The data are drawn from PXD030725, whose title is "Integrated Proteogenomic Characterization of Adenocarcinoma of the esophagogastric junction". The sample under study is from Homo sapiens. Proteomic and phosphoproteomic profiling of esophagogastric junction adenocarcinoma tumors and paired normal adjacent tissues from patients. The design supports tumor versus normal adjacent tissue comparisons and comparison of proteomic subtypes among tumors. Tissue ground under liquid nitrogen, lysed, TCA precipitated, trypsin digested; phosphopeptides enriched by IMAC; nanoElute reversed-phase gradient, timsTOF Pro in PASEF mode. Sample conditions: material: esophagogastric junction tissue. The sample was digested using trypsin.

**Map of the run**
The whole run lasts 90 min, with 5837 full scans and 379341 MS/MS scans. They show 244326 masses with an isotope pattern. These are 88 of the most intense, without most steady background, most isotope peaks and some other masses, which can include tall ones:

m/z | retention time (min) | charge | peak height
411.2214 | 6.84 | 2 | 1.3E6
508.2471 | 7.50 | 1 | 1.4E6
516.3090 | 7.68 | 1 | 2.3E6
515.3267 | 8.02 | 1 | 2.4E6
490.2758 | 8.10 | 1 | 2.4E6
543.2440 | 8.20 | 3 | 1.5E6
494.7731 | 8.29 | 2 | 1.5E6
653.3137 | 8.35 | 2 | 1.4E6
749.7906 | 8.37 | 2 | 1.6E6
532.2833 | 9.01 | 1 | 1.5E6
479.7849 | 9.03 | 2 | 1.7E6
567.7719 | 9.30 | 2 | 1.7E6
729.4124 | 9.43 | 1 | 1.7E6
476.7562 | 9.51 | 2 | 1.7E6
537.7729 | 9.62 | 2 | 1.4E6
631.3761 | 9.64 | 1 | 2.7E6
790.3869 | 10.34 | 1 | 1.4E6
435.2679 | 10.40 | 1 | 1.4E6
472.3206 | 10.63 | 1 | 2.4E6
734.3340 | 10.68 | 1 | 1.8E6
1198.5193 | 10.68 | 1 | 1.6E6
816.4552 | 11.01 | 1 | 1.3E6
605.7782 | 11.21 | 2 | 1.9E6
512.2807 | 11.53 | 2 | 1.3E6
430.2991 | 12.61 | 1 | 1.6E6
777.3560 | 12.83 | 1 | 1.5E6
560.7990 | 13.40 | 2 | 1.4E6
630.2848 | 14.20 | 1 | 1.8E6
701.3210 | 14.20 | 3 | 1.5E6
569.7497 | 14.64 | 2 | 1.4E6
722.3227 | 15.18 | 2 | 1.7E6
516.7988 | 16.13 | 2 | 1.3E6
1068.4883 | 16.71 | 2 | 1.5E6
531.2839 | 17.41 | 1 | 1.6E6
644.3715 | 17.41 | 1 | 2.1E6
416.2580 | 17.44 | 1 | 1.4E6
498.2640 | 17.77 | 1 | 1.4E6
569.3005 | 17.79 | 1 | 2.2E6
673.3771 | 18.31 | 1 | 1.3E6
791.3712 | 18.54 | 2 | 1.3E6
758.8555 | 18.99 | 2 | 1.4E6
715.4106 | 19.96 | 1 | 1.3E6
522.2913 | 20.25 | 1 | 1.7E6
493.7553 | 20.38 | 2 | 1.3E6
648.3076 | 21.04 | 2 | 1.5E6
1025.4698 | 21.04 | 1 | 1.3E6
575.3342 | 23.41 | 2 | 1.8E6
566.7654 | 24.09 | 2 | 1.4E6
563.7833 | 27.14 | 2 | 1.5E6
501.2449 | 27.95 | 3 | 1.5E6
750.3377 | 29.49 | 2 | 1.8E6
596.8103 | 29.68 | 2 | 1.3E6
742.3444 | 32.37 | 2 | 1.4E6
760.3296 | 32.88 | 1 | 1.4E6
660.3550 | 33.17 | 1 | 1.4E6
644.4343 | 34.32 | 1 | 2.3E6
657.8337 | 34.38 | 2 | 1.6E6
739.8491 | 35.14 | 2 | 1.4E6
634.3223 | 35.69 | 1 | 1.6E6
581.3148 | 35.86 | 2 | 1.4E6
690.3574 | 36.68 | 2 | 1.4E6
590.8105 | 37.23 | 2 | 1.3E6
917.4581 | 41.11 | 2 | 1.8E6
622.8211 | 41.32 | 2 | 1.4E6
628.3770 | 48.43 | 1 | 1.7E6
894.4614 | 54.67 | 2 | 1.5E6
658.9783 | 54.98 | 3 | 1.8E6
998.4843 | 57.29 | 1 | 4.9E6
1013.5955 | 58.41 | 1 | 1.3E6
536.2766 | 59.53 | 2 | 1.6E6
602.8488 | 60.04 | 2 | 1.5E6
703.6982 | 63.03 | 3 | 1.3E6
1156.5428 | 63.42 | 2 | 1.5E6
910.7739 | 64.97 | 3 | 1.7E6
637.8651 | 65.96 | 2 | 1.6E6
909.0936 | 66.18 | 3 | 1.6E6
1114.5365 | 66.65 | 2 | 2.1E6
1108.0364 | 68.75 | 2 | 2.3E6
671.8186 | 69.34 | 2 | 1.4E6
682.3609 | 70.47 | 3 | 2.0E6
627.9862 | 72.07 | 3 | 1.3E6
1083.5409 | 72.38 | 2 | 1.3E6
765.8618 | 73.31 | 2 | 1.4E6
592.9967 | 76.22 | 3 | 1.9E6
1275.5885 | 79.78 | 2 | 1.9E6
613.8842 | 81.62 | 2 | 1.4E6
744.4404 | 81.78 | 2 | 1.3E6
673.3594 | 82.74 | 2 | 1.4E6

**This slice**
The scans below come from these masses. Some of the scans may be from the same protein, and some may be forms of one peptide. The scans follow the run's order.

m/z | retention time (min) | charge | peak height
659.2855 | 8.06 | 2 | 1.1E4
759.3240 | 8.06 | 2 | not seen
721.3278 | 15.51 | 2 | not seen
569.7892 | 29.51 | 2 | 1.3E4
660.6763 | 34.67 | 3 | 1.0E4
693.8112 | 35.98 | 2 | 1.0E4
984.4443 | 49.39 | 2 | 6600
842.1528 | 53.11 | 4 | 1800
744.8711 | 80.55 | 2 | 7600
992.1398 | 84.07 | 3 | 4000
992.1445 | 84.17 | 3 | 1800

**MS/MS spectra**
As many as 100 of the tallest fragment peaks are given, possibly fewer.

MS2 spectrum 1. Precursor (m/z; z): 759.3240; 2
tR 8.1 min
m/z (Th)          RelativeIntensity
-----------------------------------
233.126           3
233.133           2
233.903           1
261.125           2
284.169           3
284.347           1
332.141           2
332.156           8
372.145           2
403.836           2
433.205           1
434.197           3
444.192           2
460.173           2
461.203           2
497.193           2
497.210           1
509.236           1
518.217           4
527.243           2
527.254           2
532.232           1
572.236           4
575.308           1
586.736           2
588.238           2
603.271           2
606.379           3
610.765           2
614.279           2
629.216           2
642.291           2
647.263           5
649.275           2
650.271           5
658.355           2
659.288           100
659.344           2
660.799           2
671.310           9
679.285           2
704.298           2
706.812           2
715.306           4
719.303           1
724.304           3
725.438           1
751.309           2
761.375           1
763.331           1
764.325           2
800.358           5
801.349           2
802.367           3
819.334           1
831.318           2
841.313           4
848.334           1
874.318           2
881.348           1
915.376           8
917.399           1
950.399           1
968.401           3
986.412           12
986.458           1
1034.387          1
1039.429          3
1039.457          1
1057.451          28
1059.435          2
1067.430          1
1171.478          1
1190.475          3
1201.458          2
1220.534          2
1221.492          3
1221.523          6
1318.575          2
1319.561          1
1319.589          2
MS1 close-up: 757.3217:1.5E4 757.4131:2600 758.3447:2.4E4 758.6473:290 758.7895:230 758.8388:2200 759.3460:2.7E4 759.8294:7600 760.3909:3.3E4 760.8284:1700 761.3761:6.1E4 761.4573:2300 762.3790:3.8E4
Peaks accounted for:
284.169 → y2
433.205 → a4
461.203 → b4
527.254 → y5
532.232 → b5
603.271 → b6
610.765 → y12(2+)
614.279 → y6
647.263 → int. PYAADE
650.271 → y13-18(2+)
659.288 → y13(2+)
671.310 → y7
715.306 → y14-17(2+)
800.358 → y8
915.376 → y9
968.401 → y10-18
986.412 → y10
1039.457 → y11-18
1057.451 → y11
1220.534 → y12
Match: AEPYAADEGSGEGHK
Confidence: 99%
Protein: Ubiquitin carboxyl-terminal hydrolase 47 (USP47, Q96K76)

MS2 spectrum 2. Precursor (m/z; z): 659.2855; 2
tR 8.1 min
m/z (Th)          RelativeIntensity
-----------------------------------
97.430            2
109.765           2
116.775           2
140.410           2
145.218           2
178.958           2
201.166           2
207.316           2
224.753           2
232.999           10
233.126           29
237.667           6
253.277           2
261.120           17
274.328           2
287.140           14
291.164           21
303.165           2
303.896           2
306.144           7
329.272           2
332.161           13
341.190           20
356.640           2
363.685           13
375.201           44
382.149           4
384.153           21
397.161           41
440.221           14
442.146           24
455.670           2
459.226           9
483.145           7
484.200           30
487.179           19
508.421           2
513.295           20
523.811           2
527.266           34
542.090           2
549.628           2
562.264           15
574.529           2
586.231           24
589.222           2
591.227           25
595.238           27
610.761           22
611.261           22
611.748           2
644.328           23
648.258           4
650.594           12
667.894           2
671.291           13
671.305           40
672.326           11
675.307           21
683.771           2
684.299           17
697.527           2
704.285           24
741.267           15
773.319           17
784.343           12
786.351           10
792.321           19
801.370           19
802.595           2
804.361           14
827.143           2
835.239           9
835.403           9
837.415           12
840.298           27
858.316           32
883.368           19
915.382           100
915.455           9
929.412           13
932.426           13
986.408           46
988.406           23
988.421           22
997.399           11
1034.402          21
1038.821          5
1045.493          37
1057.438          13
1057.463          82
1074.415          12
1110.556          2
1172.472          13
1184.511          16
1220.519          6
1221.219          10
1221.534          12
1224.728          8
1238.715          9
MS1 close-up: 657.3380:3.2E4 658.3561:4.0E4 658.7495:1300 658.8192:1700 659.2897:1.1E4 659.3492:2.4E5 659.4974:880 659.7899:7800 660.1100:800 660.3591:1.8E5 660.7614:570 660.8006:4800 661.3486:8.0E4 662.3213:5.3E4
Relative to scan 1, this peptide measures about 200.08 Da lighter. Recurring here: that scan's y5, y7, y9, y10, y11, y12 and y12(2+). Shifted by that mass: that scan's b4 to 261.120 (b2 here), b5 to 332.161 (b3 here).
Peaks accounted for:
233.126 → a2
261.120 → b2
306.144 → int. YAA
332.161 → b3
341.190 → y3
527.266 → y5
586.231 → b12(2+)
610.761 → y12(2+)
611.261 → y12(2+)+i
671.305 → y7
704.285 → b7
773.319 → b8-18
915.382 → y9
986.408 → y10
1034.402 → b11
1057.463 → y11
1220.519 → y12
Match: PYAADEGSGEGHK
Confidence: 99%
Protein: Ubiquitin carboxyl-terminal hydrolase 47 (USP47, Q96K76)

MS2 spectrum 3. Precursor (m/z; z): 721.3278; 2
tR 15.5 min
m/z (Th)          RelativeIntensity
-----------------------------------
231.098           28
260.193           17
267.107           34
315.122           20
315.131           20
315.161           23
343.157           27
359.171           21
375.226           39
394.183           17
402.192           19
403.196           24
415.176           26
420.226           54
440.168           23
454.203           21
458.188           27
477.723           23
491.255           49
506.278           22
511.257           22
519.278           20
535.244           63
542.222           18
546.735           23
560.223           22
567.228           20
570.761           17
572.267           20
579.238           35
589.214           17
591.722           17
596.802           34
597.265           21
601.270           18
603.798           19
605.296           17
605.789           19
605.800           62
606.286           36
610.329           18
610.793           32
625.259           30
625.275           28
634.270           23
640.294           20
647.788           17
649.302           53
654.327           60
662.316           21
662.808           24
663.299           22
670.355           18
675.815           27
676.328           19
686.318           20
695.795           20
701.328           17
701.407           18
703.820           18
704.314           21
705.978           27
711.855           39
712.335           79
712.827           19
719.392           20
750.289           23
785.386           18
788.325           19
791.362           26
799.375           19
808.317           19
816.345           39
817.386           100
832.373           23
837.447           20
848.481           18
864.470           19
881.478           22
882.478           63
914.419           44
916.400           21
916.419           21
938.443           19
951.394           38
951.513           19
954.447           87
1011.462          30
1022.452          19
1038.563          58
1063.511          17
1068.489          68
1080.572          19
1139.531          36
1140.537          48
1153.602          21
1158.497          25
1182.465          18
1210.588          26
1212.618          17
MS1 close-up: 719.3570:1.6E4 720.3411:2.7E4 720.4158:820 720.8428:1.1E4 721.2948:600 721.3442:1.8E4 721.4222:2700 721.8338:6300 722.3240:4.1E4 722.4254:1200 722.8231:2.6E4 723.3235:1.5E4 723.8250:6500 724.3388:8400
Peaks accounted for:
260.193 → y2
403.196 → y3-17
420.226 → y3
477.723 → y7(2+)
491.255 → y4
597.265 → y11-17(2+)
605.789 → y11(2+)
625.275 → b8
640.294 → y12-18(2+)
649.302 → y12(2+)
654.327 → y5
712.335 → precursor-18(2+)
712.827 → precursor-17(2+)
788.325 → b9
817.386 → y6
951.394 → b10
954.447 → y7
1011.462 → y8
1022.452 → b11
1068.489 → y9
1139.531 → y10
1140.537 → y10+i
1182.465 → b12
1210.588 → y11
Match: SGSAAGGHYYAC(cam)IK
Confidence: 99%
Protein: Ubiquitin carboxyl-terminal hydrolase 47 (USP47, Q96K76)

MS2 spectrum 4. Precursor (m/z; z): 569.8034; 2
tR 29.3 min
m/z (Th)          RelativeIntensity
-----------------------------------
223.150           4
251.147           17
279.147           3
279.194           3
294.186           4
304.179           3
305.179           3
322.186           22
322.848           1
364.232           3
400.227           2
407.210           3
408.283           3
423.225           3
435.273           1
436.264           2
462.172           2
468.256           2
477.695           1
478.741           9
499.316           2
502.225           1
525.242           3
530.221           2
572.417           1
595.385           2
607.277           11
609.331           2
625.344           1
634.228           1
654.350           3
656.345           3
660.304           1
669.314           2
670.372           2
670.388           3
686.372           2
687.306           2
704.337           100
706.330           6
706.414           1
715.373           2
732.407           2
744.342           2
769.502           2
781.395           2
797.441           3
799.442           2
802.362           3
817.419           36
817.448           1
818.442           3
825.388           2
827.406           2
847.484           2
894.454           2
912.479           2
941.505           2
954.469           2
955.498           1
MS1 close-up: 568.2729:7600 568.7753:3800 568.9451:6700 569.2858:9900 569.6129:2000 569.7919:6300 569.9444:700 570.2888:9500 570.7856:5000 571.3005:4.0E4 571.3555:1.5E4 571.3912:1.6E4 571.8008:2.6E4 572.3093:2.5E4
Peaks accounted for:
251.147 → int. IH
304.179 → b3-18
322.186 → b3
364.232 → int. IHL
407.210 → y3
435.273 → b4
530.221 → int. PAETM
607.277 → y5
687.306 → y6-17
704.337 → y6
732.407 → b7
817.419 → y7
954.469 → y8
Match: AIHLPAETMR
Confidence: 99%
Protein: Ubiquitin carboxyl-terminal hydrolase 47 (USP47, Q96K76)

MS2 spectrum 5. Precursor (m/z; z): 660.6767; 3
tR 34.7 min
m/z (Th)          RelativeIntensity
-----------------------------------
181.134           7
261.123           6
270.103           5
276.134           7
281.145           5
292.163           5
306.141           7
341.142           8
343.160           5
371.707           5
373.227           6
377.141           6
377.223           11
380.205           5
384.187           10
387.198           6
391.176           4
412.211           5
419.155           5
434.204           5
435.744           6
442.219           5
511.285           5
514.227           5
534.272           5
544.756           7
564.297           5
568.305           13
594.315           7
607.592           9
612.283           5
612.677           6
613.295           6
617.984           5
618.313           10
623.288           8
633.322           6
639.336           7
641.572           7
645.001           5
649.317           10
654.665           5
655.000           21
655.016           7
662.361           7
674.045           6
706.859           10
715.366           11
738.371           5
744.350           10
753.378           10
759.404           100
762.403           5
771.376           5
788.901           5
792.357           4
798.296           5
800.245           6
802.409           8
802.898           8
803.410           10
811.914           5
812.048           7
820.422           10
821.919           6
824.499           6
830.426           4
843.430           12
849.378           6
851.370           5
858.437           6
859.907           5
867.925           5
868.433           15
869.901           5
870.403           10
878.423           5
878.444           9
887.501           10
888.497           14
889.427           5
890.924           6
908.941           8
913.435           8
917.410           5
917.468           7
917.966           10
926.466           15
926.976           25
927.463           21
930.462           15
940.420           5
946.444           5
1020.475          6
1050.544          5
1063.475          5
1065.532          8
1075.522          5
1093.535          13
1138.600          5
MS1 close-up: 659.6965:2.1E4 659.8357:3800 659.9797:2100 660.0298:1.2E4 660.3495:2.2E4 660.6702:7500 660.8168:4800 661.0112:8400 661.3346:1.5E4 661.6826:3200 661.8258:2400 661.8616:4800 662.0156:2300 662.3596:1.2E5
Peaks accounted for:
341.142 → int. PDQ
343.160 → int. DQV
377.223 → y3
380.205 → y7(2+)
435.744 → y8-17(2+)
514.227 → int. PGEVM
568.305 → b5
613.295 → int. PGEVMV
633.322 → y11(2+)
654.665 → precursor-18(3+)
655.000 → precursor-17(3+)
662.361 → y6
706.859 → y12(2+)
715.366 → b6
744.350 → b13-17(2+)
759.404 → y7
802.409 → b14(2+)
811.914 → y14-17(2+)
820.422 → y14(2+)
843.430 → b7
867.925 → b15(2+)
887.501 → y8
908.941 → b16-17(2+)
913.435 → b8-17
917.468 → b16(2+)
917.966 → y16-17(2+)
926.466 → y16(2+)
926.976 → y16(2+)+i
930.462 → b8
1050.544 → y9
1065.532 → a9
1075.522 → b9-18
1093.535 → b9
Match: KPDQVFQSYKPGEVMVK
Confidence: 99%
Protein: Ubiquitin carboxyl-terminal hydrolase 47 (USP47, Q96K76)

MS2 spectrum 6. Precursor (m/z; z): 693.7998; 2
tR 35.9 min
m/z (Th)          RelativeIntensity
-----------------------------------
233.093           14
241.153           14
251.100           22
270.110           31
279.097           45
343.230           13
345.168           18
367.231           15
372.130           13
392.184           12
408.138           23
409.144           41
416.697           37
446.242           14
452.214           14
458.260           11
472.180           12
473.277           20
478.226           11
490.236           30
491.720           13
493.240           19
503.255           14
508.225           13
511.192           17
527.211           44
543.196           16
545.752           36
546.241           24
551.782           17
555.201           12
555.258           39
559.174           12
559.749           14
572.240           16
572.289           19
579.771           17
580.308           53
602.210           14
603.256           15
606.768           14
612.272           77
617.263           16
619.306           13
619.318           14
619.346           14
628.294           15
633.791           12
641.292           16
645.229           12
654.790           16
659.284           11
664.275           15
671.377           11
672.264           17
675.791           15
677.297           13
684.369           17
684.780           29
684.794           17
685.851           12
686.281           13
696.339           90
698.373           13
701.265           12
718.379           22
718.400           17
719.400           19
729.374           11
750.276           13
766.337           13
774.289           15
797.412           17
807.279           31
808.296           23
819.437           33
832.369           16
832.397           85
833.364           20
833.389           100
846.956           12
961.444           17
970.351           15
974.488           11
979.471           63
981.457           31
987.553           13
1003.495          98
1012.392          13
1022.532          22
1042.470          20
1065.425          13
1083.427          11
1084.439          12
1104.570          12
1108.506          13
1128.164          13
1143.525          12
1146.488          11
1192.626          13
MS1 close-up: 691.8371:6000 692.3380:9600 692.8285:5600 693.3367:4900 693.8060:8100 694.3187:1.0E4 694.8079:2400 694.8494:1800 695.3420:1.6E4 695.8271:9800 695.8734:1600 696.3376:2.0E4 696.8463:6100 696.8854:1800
Peaks accounted for:
251.100 → a2
279.097 → b2
408.138 → b3
416.697 → y6(2+)
490.236 → y7(2+)
527.211 → a4
545.752 → y8-18(2+)
546.241 → y8-17(2+)
555.201 → b4
580.308 → y4
603.256 → y9-18(2+)
612.272 → y9(2+)
684.794 → precursor-18(2+)
807.279 → b6
832.397 → y6
961.444 → y7-18
970.351 → b7
979.471 → y7
1065.425 → b8-18
1083.427 → b8
1084.439 → b8+i
1108.506 → y8
Match: YDEFHDYLER
Confidence: 99%
Protein: Ubiquitin carboxyl-terminal hydrolase 47 (USP47, Q96K76)

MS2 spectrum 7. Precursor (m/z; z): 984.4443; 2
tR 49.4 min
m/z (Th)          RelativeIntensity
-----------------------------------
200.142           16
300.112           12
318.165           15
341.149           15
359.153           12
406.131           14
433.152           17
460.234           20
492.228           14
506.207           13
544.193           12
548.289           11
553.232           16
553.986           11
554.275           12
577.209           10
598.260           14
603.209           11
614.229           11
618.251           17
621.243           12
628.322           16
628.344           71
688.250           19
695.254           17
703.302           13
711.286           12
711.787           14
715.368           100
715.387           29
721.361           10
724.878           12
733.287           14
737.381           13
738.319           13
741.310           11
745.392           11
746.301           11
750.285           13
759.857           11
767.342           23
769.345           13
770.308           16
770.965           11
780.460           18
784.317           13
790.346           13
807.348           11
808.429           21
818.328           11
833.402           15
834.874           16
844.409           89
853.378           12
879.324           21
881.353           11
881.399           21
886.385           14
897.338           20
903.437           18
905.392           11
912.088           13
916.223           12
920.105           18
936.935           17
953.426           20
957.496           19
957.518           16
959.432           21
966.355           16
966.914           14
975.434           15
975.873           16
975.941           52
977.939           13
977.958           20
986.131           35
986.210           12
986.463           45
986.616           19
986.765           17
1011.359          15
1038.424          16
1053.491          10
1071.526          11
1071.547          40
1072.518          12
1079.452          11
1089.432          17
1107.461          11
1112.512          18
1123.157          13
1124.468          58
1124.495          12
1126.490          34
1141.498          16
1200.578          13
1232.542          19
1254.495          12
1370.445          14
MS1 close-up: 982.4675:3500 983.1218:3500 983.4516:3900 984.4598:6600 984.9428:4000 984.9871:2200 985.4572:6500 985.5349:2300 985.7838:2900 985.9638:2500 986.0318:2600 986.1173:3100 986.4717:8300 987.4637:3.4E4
Peaks accounted for:
433.152 → int. ETSD
506.207 → b5
621.243 → b6
628.344 → y5
715.368 → y6
750.285 → b7-18
844.409 → y7
879.324 → b8-18
881.399 → y15-18(2+)
897.338 → b8
957.496 → y8
975.434 → precursor-18(2+)
975.941 → precursor-17(2+)
1071.547 → y9
1107.461 → b10-17
1124.468 → b10
1200.578 → y10
Match: STETSDFENIESPLNER
Confidence: 99%
Protein: Ubiquitin carboxyl-terminal hydrolase 47 (USP47, Q96K76)

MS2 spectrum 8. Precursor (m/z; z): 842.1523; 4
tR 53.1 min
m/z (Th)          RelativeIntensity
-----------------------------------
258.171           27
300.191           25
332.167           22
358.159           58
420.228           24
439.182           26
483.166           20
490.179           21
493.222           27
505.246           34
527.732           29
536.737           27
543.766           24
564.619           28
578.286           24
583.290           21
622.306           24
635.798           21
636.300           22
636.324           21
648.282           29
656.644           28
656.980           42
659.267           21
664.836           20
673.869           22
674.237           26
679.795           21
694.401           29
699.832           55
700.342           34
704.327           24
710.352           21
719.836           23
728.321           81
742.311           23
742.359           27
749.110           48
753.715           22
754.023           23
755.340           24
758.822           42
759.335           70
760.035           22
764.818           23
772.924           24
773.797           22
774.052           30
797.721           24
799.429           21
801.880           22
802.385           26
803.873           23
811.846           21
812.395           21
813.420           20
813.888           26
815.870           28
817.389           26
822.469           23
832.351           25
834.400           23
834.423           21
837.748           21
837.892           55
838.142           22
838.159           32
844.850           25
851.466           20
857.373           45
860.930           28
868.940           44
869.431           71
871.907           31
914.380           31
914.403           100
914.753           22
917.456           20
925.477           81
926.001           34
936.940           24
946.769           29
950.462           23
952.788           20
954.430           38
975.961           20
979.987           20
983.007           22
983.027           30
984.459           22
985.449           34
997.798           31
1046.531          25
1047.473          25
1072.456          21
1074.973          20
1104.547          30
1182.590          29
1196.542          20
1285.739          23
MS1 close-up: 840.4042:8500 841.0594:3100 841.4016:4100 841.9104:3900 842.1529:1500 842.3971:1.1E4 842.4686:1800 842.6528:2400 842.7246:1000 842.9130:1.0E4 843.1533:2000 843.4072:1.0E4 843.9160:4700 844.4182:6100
Peaks accounted for:
358.159 → y10(3+)
493.222 → y9(2+)
527.732 → y10-18(2+)
536.737 → y10(2+)
635.798 → b11(2+)
636.300 → b11(2+)+i
656.644 → y18(3+)
656.980 → y18(3+)+i
699.832 → b12(2+)
728.321 → y6
742.359 → y20(3+)
758.822 → y14(2+)
803.873 → b14-17(2+)
812.395 → b14(2+)
837.892 → precursor-17(4+)
838.142 → precursor-17(4+)+i
857.373 → y7
868.940 → b15(2+)
871.907 → y16(2+)
914.403 → y8
925.477 → b16(2+)
975.961 → y18-17(2+)
984.459 → y18(2+)
985.449 → y9
997.798 → y27(3+)
1046.531 → b18(2+)
1072.456 → y10
1182.590 → b21-17(2+)
Match: NFLHLTDKDGEQPQILLEDSSAGEDSVHDR
Confidence: 90%
Protein: Ubiquitin carboxyl-terminal hydrolase 47 (USP47, Q96K76)

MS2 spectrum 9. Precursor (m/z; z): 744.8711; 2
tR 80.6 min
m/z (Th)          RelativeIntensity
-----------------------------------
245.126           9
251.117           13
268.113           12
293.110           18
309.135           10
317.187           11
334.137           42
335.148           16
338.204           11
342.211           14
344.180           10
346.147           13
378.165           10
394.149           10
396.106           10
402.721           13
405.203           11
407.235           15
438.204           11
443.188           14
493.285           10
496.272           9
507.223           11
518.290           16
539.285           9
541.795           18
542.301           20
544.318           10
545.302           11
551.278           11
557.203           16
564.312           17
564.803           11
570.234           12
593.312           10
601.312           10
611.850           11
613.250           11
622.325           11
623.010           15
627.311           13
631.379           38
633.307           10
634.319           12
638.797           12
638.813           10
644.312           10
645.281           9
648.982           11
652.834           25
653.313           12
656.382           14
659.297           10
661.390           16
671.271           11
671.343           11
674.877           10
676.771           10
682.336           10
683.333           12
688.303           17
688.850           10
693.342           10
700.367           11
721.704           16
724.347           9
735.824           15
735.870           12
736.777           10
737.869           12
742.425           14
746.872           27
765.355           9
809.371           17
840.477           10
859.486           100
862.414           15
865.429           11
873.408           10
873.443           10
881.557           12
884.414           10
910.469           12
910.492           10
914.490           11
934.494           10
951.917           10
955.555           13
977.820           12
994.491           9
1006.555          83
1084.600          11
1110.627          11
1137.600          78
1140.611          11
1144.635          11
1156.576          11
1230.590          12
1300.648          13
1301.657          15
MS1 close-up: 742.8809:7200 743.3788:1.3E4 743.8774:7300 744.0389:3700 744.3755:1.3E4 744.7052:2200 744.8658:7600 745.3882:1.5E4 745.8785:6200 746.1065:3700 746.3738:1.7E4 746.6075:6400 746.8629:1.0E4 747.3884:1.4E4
Peaks accounted for:
334.137 → b3-18
344.180 → int. LET
405.203 → y3
507.223 → int. MFDL
518.290 → y4
557.203 → int. YMFD
631.379 → y5
735.870 → precursor-18(2+)
859.486 → y7
1006.555 → y8
1137.600 → y9
1300.648 → y10
1301.657 → y10+i
Match: STYMFDLLLETR
Confidence: 99%
Protein: Ubiquitin carboxyl-terminal hydrolase 47 (USP47, Q96K76)

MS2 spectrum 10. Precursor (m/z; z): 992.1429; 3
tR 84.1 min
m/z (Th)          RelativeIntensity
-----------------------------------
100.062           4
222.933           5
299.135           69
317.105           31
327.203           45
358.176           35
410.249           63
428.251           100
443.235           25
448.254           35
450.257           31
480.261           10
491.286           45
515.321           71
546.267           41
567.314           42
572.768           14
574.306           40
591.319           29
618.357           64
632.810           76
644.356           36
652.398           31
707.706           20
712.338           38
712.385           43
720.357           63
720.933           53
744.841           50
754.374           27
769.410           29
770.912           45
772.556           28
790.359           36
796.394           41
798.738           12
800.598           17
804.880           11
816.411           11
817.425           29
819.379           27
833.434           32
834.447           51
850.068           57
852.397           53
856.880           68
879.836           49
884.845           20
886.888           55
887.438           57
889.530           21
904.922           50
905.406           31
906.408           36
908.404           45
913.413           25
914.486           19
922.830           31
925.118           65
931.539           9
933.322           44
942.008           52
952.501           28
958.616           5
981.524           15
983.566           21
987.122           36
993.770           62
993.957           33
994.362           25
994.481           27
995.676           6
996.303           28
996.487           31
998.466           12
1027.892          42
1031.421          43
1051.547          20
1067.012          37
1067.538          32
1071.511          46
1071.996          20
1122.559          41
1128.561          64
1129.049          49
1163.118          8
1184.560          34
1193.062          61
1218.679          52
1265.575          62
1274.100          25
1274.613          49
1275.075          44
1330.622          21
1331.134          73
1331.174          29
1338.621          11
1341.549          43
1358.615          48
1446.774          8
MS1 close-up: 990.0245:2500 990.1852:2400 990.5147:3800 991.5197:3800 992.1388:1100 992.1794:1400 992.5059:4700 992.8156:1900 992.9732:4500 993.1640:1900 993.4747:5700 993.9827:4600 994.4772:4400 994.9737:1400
Peaks accounted for:
428.251 → b4
591.319 → b5
712.338 → y14-18(2+)
720.357 → b6
816.411 → b7-17
833.434 → b7
904.922 → y17(2+)
925.118 → y25(3+)
1067.538 → b9
1071.511 → y20(2+)
1265.575 → y23-17(2+)
1274.100 → y23(2+)
1274.613 → y23(2+)+i
1330.622 → y24(2+)
Match: NSLIYELFSVMVHSGSAAGGHYYAC(cam)IK
Confidence: 90%
Protein: Ubiquitin carboxyl-terminal hydrolase 47 (USP47, Q96K76)

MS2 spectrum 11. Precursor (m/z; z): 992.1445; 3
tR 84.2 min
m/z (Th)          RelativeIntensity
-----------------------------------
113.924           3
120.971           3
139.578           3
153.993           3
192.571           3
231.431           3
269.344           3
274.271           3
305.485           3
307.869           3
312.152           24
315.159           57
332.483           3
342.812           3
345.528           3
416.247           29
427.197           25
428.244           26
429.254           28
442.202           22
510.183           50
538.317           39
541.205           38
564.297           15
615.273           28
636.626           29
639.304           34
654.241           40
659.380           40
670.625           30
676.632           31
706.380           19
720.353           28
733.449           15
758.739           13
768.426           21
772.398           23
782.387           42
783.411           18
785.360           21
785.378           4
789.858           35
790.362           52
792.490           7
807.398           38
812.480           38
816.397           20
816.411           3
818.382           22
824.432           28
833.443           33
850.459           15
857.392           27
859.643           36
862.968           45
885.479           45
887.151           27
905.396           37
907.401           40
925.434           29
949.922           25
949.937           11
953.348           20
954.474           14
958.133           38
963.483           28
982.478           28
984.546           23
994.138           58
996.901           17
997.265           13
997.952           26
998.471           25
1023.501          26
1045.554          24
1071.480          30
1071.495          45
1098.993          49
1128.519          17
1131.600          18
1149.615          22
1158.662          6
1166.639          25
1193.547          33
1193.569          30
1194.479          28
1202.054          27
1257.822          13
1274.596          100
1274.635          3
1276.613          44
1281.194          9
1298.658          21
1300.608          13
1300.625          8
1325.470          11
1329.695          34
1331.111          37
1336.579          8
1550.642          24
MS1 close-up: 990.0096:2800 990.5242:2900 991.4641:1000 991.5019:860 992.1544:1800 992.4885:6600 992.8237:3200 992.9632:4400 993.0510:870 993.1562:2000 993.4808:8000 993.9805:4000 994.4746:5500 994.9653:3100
Same precursor as scan 10 and at about the same time. Recurring here: scan 10's b4, b6, b7 and y20(2+).
Peaks accounted for:
428.244 → b4
720.353 → b6
789.858 → y15(2+)
790.362 → y15(2+)+i
816.411 → b7-17
833.443 → b7
963.483 → b8-17
982.478 → b19(2+)
997.952 → y19(2+)
1071.495 → y20(2+)
1193.547 → y11-17
Match: NSLIYELFSVMVHSGSAAGGHYYAC(cam)IK
Confidence: 60%
Protein: Ubiquitin carboxyl-terminal hydrolase 47 (USP47, Q96K76), if the peptide is right

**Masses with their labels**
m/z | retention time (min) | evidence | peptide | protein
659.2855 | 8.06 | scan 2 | PYAADEGSGEGHK | USP47
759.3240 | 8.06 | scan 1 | AEPYAADEGSGEGHK | USP47
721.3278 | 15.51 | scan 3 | SGSAAGGHYYAC(cam)IK | USP47
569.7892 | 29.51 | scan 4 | AIHLPAETMR | USP47
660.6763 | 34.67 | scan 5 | KPDQVFQSYKPGEVMVK | USP47
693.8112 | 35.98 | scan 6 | YDEFHDYLER | USP47
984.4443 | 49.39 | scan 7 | STETSDFENIESPLNER | USP47
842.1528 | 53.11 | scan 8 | NFLHLTDKDGEQPQILLEDSSAGEDSVHDR | USP47
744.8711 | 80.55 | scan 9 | STYMFDLLLETR | USP47
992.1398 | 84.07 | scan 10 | NSLIYELFSVMVHSGSAAGGHYYAC(cam)IK | USP47
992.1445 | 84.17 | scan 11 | NSLIYELFSVMVHSGSAAGGHYYAC(cam)IK (uncertain) | USP47, if the peptide is right

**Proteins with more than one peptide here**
- Scans 1, 2, 3, 4, 5, 6, 7, 8, 9 and 10: 10 peptides of Ubiquitin carboxyl-terminal hydrolase 47 (USP47, Q96K76). These scans cover residues 123-152, 483-509, 661-670, 689-717, 752-761, 899-915 and 1036-1050 of its 1375 residues. Scan 11 may belong here too.